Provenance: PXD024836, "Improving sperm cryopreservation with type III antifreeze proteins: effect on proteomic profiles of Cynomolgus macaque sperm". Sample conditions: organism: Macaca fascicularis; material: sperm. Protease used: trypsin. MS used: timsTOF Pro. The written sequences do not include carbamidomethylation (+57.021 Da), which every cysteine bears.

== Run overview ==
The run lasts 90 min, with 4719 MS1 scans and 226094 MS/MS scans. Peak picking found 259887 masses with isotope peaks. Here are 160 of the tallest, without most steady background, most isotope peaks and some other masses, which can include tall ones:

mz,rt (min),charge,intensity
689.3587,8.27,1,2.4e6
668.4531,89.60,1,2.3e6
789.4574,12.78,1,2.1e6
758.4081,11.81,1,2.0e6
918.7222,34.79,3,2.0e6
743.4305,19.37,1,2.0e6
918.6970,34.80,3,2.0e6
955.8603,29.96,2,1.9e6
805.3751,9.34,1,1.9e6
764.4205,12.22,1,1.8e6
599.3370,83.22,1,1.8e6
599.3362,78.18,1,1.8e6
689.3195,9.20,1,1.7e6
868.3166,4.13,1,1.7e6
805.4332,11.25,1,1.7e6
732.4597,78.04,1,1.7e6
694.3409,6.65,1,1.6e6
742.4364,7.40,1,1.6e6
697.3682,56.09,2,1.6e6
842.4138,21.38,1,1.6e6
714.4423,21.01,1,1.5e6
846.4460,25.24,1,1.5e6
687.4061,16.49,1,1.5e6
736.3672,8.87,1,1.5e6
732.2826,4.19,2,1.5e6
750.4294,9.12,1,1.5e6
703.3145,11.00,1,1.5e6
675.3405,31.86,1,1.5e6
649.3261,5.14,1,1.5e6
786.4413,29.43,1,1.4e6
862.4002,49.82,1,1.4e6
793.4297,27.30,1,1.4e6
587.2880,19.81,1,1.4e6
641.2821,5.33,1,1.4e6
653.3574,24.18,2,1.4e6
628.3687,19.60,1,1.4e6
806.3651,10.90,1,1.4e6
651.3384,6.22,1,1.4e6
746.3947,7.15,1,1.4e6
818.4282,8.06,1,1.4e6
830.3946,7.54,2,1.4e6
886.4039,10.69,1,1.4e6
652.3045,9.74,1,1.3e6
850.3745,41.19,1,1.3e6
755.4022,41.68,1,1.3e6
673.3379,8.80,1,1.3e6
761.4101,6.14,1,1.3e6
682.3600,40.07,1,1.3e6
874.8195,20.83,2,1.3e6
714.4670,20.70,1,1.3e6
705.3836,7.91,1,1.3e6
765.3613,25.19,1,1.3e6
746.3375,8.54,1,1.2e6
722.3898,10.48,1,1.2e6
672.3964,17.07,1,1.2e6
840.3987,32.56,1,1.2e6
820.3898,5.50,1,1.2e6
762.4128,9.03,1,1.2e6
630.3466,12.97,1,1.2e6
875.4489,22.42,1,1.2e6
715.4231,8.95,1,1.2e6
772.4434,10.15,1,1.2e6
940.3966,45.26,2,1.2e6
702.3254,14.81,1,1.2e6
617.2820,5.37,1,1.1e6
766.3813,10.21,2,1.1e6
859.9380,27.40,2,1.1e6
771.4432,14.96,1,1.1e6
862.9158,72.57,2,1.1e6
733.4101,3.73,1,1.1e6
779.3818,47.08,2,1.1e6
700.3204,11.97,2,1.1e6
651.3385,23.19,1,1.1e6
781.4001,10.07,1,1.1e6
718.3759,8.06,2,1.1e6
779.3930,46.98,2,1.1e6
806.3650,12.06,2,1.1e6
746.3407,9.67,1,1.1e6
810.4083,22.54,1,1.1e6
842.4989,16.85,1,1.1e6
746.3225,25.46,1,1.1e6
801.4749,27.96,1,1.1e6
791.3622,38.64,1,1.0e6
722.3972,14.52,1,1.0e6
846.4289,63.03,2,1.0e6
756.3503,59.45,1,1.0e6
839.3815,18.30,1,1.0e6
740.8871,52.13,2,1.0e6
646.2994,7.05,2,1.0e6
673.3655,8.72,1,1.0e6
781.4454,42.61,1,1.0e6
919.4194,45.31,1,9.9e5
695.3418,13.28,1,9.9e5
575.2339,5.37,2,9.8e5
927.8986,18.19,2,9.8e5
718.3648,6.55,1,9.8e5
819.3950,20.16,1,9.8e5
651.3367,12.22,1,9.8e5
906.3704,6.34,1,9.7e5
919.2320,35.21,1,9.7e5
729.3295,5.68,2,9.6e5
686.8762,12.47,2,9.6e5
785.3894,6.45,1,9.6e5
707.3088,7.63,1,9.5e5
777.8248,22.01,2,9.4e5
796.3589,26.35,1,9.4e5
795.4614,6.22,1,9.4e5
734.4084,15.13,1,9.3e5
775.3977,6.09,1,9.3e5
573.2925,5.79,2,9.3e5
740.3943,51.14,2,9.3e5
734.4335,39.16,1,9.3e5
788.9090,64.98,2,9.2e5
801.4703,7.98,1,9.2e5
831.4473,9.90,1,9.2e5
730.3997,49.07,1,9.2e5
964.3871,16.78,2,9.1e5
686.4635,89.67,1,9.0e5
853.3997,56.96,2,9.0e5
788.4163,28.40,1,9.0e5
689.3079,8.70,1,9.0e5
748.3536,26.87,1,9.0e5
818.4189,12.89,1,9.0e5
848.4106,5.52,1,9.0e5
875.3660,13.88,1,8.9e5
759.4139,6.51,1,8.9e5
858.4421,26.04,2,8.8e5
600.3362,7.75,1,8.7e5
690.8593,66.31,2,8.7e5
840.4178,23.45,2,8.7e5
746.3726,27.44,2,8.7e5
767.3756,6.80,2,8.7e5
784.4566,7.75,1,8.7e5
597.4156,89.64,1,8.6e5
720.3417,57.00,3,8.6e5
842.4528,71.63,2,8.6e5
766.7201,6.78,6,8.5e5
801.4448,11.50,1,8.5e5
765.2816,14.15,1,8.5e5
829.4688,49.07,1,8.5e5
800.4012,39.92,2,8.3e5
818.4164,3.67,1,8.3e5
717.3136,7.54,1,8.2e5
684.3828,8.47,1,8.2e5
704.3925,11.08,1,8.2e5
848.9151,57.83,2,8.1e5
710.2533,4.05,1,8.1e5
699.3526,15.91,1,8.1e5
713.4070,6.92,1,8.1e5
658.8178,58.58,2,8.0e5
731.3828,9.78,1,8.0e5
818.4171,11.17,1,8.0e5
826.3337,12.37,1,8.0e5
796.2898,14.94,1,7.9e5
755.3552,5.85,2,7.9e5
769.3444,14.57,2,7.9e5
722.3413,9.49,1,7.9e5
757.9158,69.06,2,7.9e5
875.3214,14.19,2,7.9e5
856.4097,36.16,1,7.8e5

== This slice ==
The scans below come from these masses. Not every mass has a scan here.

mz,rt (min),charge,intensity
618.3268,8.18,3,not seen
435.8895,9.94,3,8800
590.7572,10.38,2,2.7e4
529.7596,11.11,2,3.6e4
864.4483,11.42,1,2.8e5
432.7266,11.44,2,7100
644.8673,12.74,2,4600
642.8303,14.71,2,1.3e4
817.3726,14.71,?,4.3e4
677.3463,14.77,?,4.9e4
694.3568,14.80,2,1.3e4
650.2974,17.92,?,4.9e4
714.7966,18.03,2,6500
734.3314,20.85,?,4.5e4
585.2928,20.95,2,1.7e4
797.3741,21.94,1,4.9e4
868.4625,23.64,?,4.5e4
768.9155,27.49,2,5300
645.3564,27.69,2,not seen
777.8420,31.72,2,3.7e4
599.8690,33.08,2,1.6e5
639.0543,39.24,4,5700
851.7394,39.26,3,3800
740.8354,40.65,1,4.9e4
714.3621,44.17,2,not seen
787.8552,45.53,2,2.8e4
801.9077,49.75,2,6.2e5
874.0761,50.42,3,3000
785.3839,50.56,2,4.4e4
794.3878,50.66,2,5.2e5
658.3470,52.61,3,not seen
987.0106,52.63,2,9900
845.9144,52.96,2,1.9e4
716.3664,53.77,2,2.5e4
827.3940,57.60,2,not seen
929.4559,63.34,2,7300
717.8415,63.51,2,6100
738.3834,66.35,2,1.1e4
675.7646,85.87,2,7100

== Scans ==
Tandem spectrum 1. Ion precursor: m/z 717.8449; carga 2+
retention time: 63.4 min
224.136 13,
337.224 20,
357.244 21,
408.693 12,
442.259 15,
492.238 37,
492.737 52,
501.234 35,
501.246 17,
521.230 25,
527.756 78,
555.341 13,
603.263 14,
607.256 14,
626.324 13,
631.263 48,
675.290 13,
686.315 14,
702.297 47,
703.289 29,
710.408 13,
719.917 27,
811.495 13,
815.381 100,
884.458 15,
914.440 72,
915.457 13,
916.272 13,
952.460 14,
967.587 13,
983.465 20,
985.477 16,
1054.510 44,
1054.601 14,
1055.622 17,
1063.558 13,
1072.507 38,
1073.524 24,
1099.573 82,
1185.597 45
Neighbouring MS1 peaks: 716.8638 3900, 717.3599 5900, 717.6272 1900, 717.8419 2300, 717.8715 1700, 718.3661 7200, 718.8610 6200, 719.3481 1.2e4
Putative peptide: HCGYLALVSALAC
Certainty: 99%
Peak labels: 815.381 = b7; 527.756 = b10-H2O²⁺; 914.440 = b8; 631.263 = b5; 702.297 = b6; 1185.597 = b11; 1054.510 = b10-H2O; 1072.507 = b10; 492.238 = b9-H2O²⁺; 521.230 = y5; 983.465 = b9-H2O; 501.246 = b9²⁺; 603.263 = a5

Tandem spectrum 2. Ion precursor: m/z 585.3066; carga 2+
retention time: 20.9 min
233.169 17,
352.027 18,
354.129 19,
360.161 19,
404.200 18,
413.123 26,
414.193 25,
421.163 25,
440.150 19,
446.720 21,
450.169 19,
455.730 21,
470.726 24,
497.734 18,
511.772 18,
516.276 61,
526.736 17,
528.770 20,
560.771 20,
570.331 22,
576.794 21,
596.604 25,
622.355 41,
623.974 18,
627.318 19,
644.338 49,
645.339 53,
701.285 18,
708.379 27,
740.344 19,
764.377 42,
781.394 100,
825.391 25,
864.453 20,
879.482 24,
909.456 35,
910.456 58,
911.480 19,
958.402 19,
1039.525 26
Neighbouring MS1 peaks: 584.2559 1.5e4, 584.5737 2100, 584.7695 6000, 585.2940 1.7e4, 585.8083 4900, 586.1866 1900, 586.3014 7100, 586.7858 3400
Putative peptide: FIQHQGNLGR
Certainty: 99%
Peak labels: 781.394 = y7; 516.276 = y5; 644.338 = y6; 764.377 = y7-NH3; 909.456 = y8; 825.391 = b7; 446.720 = y8-NH3²⁺; 576.794 = p-NH3²⁺; 627.318 = y6-NH3; 511.772 = y9²⁺; 404.200 = b7-H2O²⁺

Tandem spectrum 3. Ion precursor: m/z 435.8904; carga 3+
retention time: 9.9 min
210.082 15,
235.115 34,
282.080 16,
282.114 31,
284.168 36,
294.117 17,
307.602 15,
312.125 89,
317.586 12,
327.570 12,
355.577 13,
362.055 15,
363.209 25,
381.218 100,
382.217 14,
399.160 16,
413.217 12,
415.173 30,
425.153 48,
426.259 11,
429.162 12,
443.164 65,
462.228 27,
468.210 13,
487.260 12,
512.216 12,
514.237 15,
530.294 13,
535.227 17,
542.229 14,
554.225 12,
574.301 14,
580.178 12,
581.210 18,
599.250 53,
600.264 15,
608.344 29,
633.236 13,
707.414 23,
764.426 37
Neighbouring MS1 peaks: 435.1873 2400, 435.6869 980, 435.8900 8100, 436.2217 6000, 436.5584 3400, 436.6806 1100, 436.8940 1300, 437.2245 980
Putative peptide: HSSMVGVNLPHK
Certainty: 99%
Peak labels: 381.218 = y3; 312.125 = b3; 443.164 = b4; 599.250 = b6; 425.153 = b4-H2O; 764.426 = y7; 284.168 = y2; 235.115 = internal PH; 415.173 = a4; 608.344 = y5; 363.209 = y3-H2O; 707.414 = y6; 294.117 = b3-H2O; 514.237 = a5; 542.229 = b5

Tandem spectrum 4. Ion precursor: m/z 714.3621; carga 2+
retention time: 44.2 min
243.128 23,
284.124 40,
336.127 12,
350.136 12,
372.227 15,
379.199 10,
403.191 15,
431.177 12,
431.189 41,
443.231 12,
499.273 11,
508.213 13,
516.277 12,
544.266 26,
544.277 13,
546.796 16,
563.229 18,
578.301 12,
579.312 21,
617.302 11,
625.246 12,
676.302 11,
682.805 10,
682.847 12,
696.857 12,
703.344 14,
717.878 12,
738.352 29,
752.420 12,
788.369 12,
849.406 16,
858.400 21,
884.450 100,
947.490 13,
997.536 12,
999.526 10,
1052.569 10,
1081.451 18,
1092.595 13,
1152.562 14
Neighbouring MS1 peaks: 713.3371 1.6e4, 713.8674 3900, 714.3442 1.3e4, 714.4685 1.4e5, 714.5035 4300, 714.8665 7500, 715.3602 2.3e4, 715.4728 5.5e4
Putative peptide: PADFIPAHVAFDK
Certainty: 75%
Peak labels: 884.450 = y8; 431.189 = b4; 284.124 = b3; 579.312 = y5; 849.406 = b8; 403.191 = a4; 544.277 = b5; 997.536 = y9; 516.277 = a5; 499.273 = y9²⁺

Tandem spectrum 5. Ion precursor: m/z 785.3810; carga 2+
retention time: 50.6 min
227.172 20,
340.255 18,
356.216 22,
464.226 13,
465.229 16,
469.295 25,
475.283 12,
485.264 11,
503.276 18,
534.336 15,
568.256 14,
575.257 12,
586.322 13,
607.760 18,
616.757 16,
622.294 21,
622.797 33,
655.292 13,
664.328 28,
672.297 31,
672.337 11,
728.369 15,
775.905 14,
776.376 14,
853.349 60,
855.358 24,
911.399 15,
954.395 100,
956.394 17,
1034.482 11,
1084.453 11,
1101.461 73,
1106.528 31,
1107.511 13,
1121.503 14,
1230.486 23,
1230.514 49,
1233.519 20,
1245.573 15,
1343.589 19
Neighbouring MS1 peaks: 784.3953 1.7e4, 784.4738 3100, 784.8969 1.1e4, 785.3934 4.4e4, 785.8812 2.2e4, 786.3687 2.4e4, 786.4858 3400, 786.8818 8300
Putative peptide: LLLEFTDT[Dehydrated]SYEEK
Certainty: 50%
Also possible: LLLEFTD[Dehydrated]TSYEEK, probability 35%
The site of the modification is ambiguous.
Peak labels for the leading candidate: 954.395 = y8; 1101.461 = y9; 853.349 = y7; 1230.514 = y10; 672.297 = y11²⁺; 469.295 = b4; 356.216 = internal LLE; 227.172 = b2; 1343.589 = y11; 340.255 = b3; 776.376 = p-H2O²⁺; 568.256 = y4; 655.292 = y5

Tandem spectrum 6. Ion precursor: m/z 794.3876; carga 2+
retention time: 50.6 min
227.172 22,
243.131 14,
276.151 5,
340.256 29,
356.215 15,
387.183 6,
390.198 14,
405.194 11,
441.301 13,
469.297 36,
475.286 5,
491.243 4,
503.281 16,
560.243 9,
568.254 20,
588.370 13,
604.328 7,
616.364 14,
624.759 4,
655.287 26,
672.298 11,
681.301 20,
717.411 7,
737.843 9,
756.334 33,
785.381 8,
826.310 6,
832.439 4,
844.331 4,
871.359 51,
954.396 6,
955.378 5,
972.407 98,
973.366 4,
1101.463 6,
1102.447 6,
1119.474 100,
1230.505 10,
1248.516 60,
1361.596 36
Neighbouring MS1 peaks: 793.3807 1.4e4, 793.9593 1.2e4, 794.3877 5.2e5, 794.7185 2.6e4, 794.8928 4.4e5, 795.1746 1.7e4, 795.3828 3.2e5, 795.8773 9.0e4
Putative peptide: LLLEFTDTSYEEK
Certainty: 99%
Peak labels: 1119.474 = y9; 972.407 = y8; 1248.516 = y10; 871.359 = y7; 469.297 = b4; 1361.596 = y11; 756.334 = y6; 340.256 = b3; 655.287 = y5; 227.172 = b2; 568.254 = y4; 681.301 = y11²⁺; 503.281 = internal LLEF; 356.215 = internal LLE; 390.198 = internal LEF; 616.364 = b5; 243.131 = internal LE; 441.301 = a4; 588.370 = a5; 405.194 = y3; 672.298 = y11-H2O²⁺; 1230.505 = y10-H2O; 560.243 = y9²⁺; 737.843 = y12²⁺; 785.381 = p-H2O²⁺; 717.411 = b6; 1101.463 = y9-H2O; 1102.447 = y9-NH3; 954.396 = y8-H2O; 387.183 = y3-H2O; 955.378 = y8-NH3; 276.151 = y2; 832.439 = b7; 491.243 = internal LEFT; 624.759 = y10²⁺

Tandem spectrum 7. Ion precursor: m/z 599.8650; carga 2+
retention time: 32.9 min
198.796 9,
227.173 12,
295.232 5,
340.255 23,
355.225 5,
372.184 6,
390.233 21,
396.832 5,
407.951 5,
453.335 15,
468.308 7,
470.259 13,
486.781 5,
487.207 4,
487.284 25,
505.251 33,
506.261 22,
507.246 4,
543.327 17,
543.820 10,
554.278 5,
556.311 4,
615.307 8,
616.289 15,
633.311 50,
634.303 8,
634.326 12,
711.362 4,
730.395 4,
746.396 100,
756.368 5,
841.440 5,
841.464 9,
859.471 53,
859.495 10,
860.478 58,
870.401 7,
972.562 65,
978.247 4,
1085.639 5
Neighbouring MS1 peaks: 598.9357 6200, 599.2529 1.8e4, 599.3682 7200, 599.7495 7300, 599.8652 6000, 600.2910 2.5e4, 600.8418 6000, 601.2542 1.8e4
Putative peptide: LLLLLQDKDK
Certainty: 90%
Peak labels: 746.396 = y6; 972.562 = y8; 633.311 = y5; 505.251 = y4; 340.255 = b3; 390.233 = y3; 543.327 = y9²⁺; 453.335 = b4; 616.289 = y5-NH3; 470.259 = internal LLQD; 227.173 = b2; 859.495 = y7; 841.464 = y7-H2O; 615.307 = y5-H2O; 372.184 = internal QDK; 1085.639 = y9; 486.781 = y8²⁺; 487.207 = internal QDKD

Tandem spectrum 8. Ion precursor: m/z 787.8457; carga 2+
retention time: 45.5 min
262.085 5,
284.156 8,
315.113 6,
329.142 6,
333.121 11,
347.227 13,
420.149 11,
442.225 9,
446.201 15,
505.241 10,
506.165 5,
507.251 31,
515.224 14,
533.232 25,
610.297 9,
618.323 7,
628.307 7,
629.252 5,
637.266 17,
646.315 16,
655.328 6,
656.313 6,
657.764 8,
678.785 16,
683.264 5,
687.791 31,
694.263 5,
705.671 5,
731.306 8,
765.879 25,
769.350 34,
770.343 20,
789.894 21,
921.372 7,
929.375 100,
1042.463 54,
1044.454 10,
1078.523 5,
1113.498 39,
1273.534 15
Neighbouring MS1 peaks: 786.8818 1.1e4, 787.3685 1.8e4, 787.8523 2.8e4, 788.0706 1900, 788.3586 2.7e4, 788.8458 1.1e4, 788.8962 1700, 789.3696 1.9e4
Putative peptide: LSTCALCDFCSLK
Certainty: 99%
Peak labels: 929.375 = y7; 1042.463 = y8; 1113.498 = y9; 769.350 = y6; 687.791 = y11²⁺; 507.251 = y4; 533.232 = b5; 637.266 = y10²⁺; 678.785 = y11-H2O²⁺; 646.315 = b6; 1273.534 = y10; 446.201 = internal TCAL; 515.224 = b5-H2O; 347.227 = y3; 333.121 = internal TCA; 420.149 = internal STCA; 505.241 = a5; 731.306 = y12²⁺; 284.156 = b3-H2O; 618.323 = a6; 921.372 = b8; 628.307 = b6-H2O; 262.085 = internal TC

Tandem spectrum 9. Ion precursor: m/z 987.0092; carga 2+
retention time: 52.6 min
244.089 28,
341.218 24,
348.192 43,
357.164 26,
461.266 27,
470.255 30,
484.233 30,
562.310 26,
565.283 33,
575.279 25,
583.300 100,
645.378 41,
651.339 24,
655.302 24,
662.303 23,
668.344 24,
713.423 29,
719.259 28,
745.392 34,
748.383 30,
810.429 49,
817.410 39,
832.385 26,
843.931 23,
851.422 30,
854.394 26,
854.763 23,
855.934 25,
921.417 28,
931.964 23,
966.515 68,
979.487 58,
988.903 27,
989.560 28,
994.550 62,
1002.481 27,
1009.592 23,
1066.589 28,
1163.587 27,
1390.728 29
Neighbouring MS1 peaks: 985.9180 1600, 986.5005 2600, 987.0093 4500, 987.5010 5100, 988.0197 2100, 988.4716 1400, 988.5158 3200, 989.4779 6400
Putative peptide: not identified

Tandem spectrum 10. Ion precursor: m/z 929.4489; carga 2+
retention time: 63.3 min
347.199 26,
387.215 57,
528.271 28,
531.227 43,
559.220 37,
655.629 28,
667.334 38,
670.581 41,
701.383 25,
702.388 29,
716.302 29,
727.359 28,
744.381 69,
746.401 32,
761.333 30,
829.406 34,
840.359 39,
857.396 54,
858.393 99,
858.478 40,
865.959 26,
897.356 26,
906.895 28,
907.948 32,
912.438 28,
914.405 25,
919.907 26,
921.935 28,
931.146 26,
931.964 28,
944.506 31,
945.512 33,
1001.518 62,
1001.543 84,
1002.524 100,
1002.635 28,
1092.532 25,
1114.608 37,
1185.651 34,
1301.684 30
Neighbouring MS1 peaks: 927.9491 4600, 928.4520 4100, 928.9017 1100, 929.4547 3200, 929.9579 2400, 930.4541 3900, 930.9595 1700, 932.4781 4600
Putative peptide: WDAWNALGSLPK[Carbamyl]ETAR
Certainty: 40%
Peak labels: 1001.543 = y9; 744.381 = y6; 857.396 = b7; 531.227 = a4; 840.359 = b7-NH3; 1114.608 = y10; 559.220 = b4; 1185.651 = y11; 945.512 = y8 isotope; 944.506 = y8; 727.359 = y6-NH3; 347.199 = y3; 914.405 = b8

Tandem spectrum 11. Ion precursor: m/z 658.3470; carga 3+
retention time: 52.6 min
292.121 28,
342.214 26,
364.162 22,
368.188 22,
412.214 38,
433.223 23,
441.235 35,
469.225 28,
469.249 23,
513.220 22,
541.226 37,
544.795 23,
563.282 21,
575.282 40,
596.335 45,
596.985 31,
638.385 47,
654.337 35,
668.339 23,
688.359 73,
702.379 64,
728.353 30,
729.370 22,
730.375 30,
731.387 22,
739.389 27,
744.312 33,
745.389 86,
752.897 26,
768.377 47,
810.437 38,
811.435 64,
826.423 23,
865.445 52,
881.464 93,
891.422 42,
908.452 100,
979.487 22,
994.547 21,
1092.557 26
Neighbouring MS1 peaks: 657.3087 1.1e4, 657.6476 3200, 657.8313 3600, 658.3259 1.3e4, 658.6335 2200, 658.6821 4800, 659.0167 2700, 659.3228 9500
Putative peptide: IINEPTAAAIAYGLDK[Carbamyl]GGR
Certainty: 40%
Peak labels: 908.452 = y8; 881.464 = b9; 745.389 = y7; 688.359 = y6; 891.422 = y8-NH3; 575.282 = y5; 810.437 = b8; 412.214 = internal PTAAA; 739.389 = b7; 979.487 = y9; 994.547 = b10

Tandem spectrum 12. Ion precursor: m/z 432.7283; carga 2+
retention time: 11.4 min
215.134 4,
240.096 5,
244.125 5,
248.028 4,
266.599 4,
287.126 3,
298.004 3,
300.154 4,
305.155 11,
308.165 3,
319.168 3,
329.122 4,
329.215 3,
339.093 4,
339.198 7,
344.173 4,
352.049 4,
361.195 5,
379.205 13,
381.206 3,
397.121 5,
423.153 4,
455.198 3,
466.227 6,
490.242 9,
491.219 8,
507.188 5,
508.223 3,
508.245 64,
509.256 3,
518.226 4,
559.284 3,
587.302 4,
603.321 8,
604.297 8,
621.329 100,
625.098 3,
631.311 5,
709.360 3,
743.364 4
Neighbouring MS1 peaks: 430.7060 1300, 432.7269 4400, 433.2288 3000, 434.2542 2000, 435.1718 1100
Putative peptide: DKIEGFR
Certainty: 85%
Peak labels: 621.329 = y5; 508.245 = y4; 379.205 = y3; 305.155 = y2-NH3; 490.242 = y4-H2O; 603.321 = y5-H2O; 491.219 = y4-NH3; 339.198 = b3-H2O; 361.195 = y3-H2O; 244.125 = b2; 300.154 = internal IEG; 329.215 = a3

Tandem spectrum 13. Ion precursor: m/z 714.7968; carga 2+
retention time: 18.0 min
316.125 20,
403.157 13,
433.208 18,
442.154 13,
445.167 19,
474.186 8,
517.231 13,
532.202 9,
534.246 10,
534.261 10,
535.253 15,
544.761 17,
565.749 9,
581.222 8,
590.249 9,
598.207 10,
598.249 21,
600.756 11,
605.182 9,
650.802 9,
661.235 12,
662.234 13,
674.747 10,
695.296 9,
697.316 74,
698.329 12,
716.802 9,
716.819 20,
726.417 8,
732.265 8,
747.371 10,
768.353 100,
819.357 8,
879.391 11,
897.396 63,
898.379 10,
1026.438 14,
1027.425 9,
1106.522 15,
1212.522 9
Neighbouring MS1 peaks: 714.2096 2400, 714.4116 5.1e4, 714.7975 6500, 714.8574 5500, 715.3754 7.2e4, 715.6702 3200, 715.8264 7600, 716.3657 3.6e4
Putative peptide: SEWEEAYTNSGR
Certainty: 99%
Peak labels: 768.353 = y7; 697.316 = y6; 897.396 = y8; 598.249 = y10-NH3²⁺; 316.125 = internal EW; 445.167 = internal EWE; 433.208 = y4; 1026.438 = y9; 403.157 = b3; 517.231 = y5-NH3; 661.235 = b5; 879.391 = y8-H2O; 534.261 = y5; 1212.522 = y10; 532.202 = b4; 732.265 = b6

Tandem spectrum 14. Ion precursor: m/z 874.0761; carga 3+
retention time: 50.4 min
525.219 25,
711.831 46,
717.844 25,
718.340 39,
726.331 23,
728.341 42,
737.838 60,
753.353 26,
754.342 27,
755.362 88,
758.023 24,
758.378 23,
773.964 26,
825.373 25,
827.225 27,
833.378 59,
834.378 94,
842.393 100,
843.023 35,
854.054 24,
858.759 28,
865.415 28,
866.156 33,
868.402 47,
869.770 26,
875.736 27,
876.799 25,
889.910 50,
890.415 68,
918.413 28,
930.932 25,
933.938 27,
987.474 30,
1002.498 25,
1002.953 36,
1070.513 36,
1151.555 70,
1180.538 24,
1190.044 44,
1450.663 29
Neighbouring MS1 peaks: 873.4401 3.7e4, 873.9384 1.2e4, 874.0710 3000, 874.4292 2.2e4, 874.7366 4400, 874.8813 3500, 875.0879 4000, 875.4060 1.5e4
Putative peptide: FNGGGHIN[Ammonia-loss]HSIFWTNLSPNGGGEPK
Certainty: 20%
Also possible: FNGGGHINHSIFWTN[Ammonia-loss]LSPNGGGEPK, probability 10%; FN[Ammonia-loss]GGGHINHSIFWTNLSPNGGGEPK, probability 5%
The site of the modification is ambiguous.
Peak labels for the leading candidate: 842.393 = y9; 755.362 = y8; 1151.555 = y22²⁺; 890.415 = b16²⁺ isotope; 833.378 = b15²⁺; 889.910 = b16²⁺; 868.402 = p-NH3³⁺; 1450.663 = b13; 825.373 = y9-NH3; 1180.538 = b23-NH3²⁺

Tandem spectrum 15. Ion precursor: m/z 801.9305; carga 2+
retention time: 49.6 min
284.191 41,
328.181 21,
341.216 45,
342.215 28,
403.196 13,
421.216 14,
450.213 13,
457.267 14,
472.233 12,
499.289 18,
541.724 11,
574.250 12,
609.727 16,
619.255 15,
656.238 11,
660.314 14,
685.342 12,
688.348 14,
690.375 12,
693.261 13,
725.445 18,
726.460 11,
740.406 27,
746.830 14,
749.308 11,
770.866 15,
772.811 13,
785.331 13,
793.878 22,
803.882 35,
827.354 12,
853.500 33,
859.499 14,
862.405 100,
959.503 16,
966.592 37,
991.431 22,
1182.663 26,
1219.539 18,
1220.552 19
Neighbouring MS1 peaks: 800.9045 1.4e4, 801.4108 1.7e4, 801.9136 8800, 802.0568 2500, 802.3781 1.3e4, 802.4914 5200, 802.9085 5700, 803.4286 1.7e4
Putative peptide: FSSVSEIQGITLPPK
Certainty: 90%
Peak labels: 341.216 = y3; 966.592 = y9; 853.500 = y8; 1182.663 = y11; 725.445 = y7; 619.255 = b6-H2O; 421.216 = b4; 403.196 = b4-H2O

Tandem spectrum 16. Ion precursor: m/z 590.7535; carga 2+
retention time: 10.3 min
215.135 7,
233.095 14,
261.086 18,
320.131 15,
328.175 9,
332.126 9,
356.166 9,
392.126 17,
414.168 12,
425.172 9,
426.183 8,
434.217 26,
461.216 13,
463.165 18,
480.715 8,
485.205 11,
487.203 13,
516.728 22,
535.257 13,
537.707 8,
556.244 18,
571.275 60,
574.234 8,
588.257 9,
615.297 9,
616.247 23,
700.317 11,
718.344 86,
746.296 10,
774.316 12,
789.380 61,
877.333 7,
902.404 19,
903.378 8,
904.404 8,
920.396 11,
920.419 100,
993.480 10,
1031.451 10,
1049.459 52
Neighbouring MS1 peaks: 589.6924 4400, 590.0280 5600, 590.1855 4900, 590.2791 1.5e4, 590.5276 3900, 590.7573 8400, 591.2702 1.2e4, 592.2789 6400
Putative peptide: MEMAFHEASK
Certainty: 99%
Peak labels: 920.419 = y8; 718.344 = y6; 789.380 = y7; 571.275 = y5; 1049.459 = y9; 434.217 = y4; 902.404 = y8-H2O; 261.086 = b2; 463.165 = b4; 392.126 = b3; 233.095 = a2; 487.203 = internal MAFH; 485.205 = internal AFHE; 1031.451 = y9-H2O; 356.166 = internal AFH; 425.172 = internal HEAS; 332.126 = internal EMA

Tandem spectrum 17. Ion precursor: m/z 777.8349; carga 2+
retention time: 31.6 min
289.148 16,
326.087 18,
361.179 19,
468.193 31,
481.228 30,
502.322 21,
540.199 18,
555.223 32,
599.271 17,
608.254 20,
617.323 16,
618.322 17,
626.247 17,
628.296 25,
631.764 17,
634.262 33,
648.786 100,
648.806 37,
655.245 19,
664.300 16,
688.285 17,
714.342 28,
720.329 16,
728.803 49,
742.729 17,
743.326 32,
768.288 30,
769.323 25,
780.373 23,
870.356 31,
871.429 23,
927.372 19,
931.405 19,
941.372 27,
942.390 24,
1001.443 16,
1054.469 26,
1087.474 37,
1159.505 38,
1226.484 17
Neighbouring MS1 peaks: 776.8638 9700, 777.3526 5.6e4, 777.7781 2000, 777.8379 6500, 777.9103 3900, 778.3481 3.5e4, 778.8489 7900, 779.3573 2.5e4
Putative peptide: VCHASAWDFYNGK
Certainty: 50%
Peak labels: 1087.474 = y9; 743.326 = y6; 555.223 = b5; 769.323 = p-NH3²⁺; 608.254 = b6-H2O; 927.372 = b8

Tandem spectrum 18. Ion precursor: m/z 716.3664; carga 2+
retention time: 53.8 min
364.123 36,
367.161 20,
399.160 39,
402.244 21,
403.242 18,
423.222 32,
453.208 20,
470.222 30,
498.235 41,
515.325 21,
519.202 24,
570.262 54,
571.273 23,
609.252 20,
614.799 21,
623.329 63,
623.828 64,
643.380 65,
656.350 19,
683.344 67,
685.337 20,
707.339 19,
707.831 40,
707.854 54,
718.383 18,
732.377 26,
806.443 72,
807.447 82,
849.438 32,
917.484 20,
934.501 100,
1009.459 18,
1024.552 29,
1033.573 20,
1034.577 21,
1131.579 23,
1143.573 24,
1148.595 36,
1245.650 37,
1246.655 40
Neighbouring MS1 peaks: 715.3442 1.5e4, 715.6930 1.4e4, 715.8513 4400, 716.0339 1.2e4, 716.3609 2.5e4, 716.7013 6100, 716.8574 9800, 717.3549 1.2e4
Putative peptide: WPDVQYQILGGR
Certainty: 99%
Peak labels: 934.501 = y8; 806.443 = y7; 643.380 = y6; 623.828 = y11²⁺ isotope; 623.329 = y11²⁺; 707.854 = p-NH3²⁺; 498.235 = b4; 1246.655 = y11 isotope; 399.160 = b3; 1245.650 = y11; 1148.595 = y10; 1143.573 = b9; 1131.579 = y10-NH3; 515.325 = y5; 402.244 = y4; 1034.577 = y9 isotope; 917.484 = y8-NH3; 1033.573 = y9

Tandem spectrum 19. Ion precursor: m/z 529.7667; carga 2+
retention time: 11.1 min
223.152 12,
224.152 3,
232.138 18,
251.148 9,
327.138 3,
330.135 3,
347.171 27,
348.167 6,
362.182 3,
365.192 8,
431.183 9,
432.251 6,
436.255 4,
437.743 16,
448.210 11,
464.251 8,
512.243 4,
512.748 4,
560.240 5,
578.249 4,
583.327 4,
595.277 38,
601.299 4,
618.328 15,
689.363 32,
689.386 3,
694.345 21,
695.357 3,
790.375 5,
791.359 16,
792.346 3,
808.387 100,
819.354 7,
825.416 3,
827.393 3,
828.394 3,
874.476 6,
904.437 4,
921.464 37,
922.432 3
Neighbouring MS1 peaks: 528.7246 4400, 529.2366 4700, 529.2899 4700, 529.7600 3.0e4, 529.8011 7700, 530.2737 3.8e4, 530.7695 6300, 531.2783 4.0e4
Putative peptide: HINVFTN[Deamidated]GR
Certainty: 99%
Peak labels: 808.387 = y7; 595.277 = y5; 921.464 = y8; 694.345 = y6; 232.138 = y2; 791.359 = y7-NH3; 223.152 = a2; 448.210 = y4; 431.183 = y4-NH3; 251.148 = b2; 365.192 = b3; 348.167 = b3-NH3; 790.375 = y7-H2O; 578.249 = y5-NH3; 904.437 = y8-NH3; 828.394 = b7 isotope; 827.393 = b7; 330.135 = y3-NH3

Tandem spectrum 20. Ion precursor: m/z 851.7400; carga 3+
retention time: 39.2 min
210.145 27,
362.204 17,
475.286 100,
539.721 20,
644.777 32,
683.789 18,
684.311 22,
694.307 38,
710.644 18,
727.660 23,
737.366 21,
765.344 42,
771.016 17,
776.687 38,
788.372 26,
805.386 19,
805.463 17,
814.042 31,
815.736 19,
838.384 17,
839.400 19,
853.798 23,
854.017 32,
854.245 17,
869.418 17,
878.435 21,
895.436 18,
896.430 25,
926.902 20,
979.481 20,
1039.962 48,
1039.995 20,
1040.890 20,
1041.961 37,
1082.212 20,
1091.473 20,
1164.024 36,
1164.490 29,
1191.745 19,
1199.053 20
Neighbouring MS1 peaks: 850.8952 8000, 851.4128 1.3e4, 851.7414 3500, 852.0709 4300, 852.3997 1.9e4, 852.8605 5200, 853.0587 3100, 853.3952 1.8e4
Putative peptide: ILFTPEENKDYSHTLTCVTER
Certainty: 90%
Peak labels: 475.286 = b4; 1039.962 = y17²⁺; 765.344 = y6; 1164.024 = y19²⁺; 814.042 = y20³⁺; 878.435 = y7; 979.481 = y8; 926.902 = y15²⁺; 805.386 = y13²⁺; 362.204 = internal LFT; 838.384 = b14²⁺

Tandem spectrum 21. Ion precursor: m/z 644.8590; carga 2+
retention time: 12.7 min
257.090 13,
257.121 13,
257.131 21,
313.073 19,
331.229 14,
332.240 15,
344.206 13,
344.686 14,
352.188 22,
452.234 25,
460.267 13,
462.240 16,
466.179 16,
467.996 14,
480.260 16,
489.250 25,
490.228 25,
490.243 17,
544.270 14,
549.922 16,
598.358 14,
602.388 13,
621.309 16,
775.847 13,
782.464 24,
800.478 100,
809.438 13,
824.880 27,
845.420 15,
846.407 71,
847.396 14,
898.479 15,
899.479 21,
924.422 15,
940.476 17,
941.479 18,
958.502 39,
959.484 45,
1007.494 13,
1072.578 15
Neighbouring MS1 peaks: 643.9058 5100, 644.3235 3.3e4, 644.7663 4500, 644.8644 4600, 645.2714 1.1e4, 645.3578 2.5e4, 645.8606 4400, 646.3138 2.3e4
Putative peptide: unassigned

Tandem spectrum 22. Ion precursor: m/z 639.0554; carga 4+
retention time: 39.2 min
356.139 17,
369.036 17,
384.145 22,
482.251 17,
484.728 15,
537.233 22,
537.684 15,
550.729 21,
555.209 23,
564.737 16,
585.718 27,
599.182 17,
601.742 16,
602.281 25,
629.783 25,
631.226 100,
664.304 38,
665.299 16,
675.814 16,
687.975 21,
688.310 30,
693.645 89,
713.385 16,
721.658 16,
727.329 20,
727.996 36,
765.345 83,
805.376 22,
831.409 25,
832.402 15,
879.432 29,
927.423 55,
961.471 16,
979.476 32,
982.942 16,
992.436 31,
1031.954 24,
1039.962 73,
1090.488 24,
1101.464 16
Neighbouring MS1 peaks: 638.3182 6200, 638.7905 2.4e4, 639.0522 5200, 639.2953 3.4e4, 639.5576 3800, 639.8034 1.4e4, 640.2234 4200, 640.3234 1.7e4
Same neutral mass as scan 20, at another charge and at about the same time. Recurring here: scan 20's y6, y8, y13²⁺ and y17²⁺.
Putative peptide: ILFTPEENKDYSHTLTCVTER
Certainty: 90%
Peak labels: 693.645 = y17³⁺; 765.345 = y6; 1039.962 = y17²⁺; 664.304 = y5; 979.476 = y8; 602.281 = y10²⁺; 1090.488 = y18²⁺; 805.376 = y13²⁺; 727.329 = y18³⁺; 356.139 = internal PEE; 961.471 = y8-H2O

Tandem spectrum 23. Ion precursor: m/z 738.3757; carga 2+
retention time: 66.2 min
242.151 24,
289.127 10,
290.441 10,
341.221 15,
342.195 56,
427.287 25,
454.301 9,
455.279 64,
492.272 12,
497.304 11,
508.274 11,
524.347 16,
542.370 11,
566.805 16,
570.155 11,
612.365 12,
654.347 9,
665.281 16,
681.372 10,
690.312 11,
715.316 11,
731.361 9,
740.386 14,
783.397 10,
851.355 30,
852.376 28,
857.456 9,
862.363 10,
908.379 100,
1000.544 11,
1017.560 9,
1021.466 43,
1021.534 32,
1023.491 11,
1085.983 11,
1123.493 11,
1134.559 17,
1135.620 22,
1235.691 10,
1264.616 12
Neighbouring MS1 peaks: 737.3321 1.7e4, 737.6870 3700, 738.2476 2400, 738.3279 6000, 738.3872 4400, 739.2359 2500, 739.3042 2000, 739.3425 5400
Putative peptide: LVELLGWTEEMR
Certainty: 90%
Peak labels: 908.379 = y7; 455.279 = b4; 342.195 = b3; 1021.466 = y8; 851.355 = y6; 427.287 = a4; 665.281 = y5; 289.127 = y2-NH3

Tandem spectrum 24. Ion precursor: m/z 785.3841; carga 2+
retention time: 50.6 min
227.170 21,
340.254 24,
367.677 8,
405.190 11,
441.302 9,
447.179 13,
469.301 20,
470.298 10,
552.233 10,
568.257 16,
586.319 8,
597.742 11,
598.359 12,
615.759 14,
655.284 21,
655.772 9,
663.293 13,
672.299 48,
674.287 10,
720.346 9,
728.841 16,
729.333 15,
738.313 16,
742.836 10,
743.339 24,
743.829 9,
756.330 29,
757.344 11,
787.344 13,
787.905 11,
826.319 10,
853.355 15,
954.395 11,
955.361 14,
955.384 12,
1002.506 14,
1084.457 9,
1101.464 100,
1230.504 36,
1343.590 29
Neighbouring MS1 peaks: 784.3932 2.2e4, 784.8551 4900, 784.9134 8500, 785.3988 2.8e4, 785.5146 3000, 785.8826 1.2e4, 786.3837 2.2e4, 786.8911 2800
Against scan 6, the neutral mass is about 18.01 Da lighter. Shared peaks include that scan's b2, b3, b4, y3, y4, y5 and y6. Moved by the same mass, divided by the ion's charge: scan 6's y7 to 853.355, y8 to 954.395, y9 to 1101.464, y10 to 1230.504, y10²⁺ to 615.759.
Putative peptide: LLLEFTD[Dehydrated]TSYEEK
Certainty: 50%
Also possible: LLLEFTDT[Dehydrated]SYEEK, probability 30%; LLLEFT[Dehydrated]DTSYEEK, probability 5%
The site of the modification is ambiguous.
Peak labels for the leading candidate: 1101.464 = y9; 672.299 = y11²⁺; 1230.504 = y10; 756.330 = y6; 1343.590 = y11; 340.254 = b3; 655.284 = y5; 227.170 = b2; 469.301 = b4; 568.257 = y4; 738.313 = y6-H2O; 728.841 = y12²⁺; 853.355 = y7; 1002.506 = b9; 615.759 = y10²⁺; 663.293 = y11-H2O²⁺; 598.359 = b5-H2O; 954.395 = y8; 405.190 = y3; 441.302 = a4

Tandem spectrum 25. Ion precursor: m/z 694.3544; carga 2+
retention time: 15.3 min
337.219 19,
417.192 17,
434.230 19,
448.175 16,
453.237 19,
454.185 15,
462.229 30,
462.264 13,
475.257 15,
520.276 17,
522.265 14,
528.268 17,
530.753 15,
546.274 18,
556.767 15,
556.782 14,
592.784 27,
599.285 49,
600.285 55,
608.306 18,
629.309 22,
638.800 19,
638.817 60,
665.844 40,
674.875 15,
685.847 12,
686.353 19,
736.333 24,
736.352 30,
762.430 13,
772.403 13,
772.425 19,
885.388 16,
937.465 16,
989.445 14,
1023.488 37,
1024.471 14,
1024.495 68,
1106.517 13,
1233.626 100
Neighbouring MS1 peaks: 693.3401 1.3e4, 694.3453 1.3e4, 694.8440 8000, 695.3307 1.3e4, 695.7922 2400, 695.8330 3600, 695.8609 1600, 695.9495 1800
Putative peptide: GPPLSSLHHWEK
Certainty: 99%
Peak labels: 1233.626 = y10; 599.285 = y4; 665.844 = y11²⁺; 1023.488 = y8; 736.352 = y5; 462.229 = y3; 686.353 = p-NH3²⁺ isotope; 434.230 = b5-H2O; 608.306 = y10-H2O²⁺; 556.782 = b10²⁺; 685.847 = p-NH3²⁺

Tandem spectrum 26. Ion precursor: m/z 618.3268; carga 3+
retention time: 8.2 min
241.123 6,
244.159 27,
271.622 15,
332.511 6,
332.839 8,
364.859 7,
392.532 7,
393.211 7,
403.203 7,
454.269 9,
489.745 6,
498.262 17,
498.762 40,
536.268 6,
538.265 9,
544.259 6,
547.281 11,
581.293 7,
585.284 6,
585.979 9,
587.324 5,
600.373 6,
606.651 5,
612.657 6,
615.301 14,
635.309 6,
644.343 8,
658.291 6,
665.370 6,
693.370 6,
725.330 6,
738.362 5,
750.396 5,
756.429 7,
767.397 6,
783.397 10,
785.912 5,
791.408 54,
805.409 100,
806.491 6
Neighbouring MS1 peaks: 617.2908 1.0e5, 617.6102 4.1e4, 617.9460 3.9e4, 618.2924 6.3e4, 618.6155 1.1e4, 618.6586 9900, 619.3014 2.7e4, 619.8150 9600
Putative peptide: no confident match

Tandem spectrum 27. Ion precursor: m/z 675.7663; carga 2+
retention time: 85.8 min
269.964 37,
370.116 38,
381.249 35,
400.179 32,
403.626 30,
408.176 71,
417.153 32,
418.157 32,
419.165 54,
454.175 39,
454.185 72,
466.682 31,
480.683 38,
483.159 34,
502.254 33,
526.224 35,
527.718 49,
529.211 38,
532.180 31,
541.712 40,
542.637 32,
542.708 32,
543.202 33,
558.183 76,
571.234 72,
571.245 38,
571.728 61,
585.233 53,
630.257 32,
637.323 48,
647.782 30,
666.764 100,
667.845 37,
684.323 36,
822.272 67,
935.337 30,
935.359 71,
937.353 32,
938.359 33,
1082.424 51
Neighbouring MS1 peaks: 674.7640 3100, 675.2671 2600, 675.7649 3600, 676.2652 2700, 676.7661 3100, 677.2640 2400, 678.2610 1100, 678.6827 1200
Putative peptide: SCSESYSSTQSK
Certainty: 60%
Peak labels: 666.764 = p-H2O²⁺; 637.323 = y6

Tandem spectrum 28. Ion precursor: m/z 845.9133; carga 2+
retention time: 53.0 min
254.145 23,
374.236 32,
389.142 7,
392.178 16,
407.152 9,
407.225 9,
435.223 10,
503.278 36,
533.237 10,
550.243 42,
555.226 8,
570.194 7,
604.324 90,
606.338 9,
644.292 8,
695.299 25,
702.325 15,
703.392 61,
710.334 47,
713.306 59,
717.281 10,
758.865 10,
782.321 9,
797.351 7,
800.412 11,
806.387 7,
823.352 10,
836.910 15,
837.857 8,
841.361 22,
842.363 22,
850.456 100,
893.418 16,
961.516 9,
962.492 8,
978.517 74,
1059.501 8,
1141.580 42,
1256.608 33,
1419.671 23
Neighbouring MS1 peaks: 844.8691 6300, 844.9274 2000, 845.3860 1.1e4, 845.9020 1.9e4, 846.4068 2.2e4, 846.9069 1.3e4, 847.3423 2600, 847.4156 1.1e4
Putative peptide: GTIYDYQFVTEGIGK
Certainty: 99%
Peak labels: 850.456 = y8; 604.324 = y6; 978.517 = y9; 703.392 = y7; 713.306 = b6; 710.334 = y12²⁺; 1141.580 = y10; 550.243 = b5; 503.278 = y5; 1256.608 = y11; 374.236 = y4; 695.299 = b6-H2O; 1419.671 = y12; 254.145 = b3-H2O; 842.363 = b7 isotope; 841.361 = b7; 392.178 = internal IYD; 836.910 = p-H2O²⁺; 823.352 = b7-H2O; 435.223 = b4; 407.152 = internal DYQ; 407.225 = a4

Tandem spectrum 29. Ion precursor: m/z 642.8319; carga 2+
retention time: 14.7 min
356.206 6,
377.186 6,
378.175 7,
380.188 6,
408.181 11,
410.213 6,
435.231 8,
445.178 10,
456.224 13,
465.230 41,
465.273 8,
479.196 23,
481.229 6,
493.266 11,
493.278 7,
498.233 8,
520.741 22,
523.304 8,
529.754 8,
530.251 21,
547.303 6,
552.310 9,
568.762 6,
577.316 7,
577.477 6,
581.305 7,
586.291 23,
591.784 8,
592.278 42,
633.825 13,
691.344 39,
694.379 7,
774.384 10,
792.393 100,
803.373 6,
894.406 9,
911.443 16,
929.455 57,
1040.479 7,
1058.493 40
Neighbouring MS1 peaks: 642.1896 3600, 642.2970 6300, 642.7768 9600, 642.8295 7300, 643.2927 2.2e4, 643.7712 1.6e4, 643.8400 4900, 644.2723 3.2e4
Putative peptide: ILEHTVLCGSR
Certainty: 99%
Peak labels: 792.393 = y7; 929.455 = y8; 592.278 = y5; 465.230 = y8²⁺; 1058.493 = y9; 691.344 = y6; 479.196 = y4; 586.291 = y10²⁺; 520.741 = y9-H2O²⁺; 911.443 = y8-H2O; 633.825 = p-H2O²⁺; 456.224 = y8-H2O²⁺; 774.384 = y7-H2O; 529.754 = y9²⁺; 493.278 = b4; 1040.479 = y9-H2O; 380.188 = internal LEH

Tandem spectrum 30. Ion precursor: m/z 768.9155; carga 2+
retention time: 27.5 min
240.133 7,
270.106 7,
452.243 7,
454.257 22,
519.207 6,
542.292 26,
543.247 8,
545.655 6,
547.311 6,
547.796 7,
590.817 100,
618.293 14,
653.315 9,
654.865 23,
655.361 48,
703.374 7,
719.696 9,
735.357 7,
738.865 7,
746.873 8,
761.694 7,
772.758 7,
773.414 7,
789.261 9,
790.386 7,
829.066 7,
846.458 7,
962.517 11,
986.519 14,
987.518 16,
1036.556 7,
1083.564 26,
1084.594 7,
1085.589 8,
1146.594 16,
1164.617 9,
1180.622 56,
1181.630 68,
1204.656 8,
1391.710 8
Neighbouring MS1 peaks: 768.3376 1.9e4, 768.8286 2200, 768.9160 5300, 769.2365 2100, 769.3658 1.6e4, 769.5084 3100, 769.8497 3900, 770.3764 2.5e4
Putative peptide: VEKPPPGEGVTLWK
Certainty: 90%
Peak labels: 590.817 = y11²⁺; 1181.630 = y11 isotope; 1180.622 = y11; 1083.564 = y10; 542.292 = y10²⁺; 654.865 = y12²⁺; 454.257 = b4; 987.518 = y9 isotope; 986.519 = y9; 1204.656 = b12; 452.243 = internal EKPP; 547.311 = y4

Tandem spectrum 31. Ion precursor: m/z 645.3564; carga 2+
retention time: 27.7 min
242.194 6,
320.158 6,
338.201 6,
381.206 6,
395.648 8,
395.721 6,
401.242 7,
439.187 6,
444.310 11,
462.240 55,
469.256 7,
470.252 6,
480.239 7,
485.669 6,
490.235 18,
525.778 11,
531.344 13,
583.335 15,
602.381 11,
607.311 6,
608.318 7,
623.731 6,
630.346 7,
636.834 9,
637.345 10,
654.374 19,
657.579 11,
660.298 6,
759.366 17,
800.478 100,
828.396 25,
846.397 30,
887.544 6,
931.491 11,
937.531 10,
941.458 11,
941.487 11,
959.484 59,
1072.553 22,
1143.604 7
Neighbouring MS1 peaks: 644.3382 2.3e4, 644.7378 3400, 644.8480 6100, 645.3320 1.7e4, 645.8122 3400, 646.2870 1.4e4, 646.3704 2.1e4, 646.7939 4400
Putative peptide: [Gln->pyro-Glu]-QIQHPTASLIAK
Certainty: 99%
Peak labels: 800.478 = y8; 959.484 = b9; 462.240 = a4; 846.397 = b8; 828.396 = b8-H2O; 490.235 = b4; 759.366 = b7; 583.335 = internal PTASLI; 531.344 = y5; 931.491 = a9; 444.310 = y4; 602.381 = y6; 937.531 = y9; 1143.604 = b11; 470.252 = internal PTASL

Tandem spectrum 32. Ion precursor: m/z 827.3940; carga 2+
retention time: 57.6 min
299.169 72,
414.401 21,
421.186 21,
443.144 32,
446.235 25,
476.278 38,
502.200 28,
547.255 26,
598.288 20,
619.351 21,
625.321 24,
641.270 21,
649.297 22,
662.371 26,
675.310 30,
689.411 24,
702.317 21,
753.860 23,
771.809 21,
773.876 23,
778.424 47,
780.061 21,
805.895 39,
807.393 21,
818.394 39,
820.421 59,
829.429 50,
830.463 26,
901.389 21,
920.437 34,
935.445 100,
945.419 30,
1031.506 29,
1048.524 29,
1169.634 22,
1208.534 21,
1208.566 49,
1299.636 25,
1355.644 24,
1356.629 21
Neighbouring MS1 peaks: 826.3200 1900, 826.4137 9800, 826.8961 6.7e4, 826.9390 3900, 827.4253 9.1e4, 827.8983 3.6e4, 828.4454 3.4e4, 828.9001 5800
Putative peptide: NALFCLDSAWK[Carbamyl]SAK
Certainty: 85%
Peak labels: 935.445 = y8; 299.169 = b3; 820.421 = y7; 1208.566 = y10; 818.394 = p-H2O²⁺; 476.278 = y4; 675.310 = b11²⁺; 1031.506 = y9-NH3; 1048.524 = y9; 446.235 = b4; 1355.644 = y11; 421.186 = internal LFC; 702.317 = b6-NH3

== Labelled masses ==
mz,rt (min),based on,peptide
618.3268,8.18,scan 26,not assigned
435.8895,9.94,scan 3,HSSMVGVNLPHK
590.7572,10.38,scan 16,MEMAFHEASK
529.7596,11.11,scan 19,HINVFTN[Deamidated]GR
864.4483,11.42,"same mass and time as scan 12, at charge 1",DKIEGFR
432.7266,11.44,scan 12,DKIEGFR
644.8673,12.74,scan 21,not assigned
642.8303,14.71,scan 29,ILEHTVLCGSR
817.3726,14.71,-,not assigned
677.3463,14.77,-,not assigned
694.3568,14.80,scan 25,GPPLSSLHHWEK
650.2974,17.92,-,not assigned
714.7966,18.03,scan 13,SEWEEAYTNSGR
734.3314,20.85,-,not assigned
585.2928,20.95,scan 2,FIQHQGNLGR
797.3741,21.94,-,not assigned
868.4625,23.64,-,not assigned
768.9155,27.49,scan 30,VEKPPPGEGVTLWK
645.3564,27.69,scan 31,[Gln->pyro-Glu]-QIQHPTASLIAK
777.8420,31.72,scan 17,VCHASAWDFYNGK (only a guess)
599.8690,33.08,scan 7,LLLLLQDKDK
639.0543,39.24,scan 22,ILFTPEENKDYSHTLTCVTER
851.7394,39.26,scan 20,ILFTPEENKDYSHTLTCVTER
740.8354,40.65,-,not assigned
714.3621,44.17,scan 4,PADFIPAHVAFDK (uncertain)
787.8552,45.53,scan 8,LSTCALCDFCSLK
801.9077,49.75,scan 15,FSSVSEIQGITLPPK
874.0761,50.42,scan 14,FNGGGHIN[Ammonia-loss]HSIFWTNLSPNGGGEPK (only a guess)
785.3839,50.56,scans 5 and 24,LLLEFTD[Dehydrated]TSYEEK (site uncertain)
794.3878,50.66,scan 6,LLLEFTDTSYEEK
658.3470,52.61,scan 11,IINEPTAAAIAYGLDK[Carbamyl]GGR (only a guess)
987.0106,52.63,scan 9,not assigned
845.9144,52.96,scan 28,GTIYDYQFVTEGIGK
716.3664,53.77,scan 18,WPDVQYQILGGR
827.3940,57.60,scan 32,NALFCLDSAWK[Carbamyl]SAK
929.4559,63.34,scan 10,WDAWNALGSLPK[Carbamyl]ETAR (only a guess)
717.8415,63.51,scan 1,HCGYLALVSALAC
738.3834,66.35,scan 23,LVELLGWTEEMR
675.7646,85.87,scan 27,SCSESYSSTQSK (uncertain)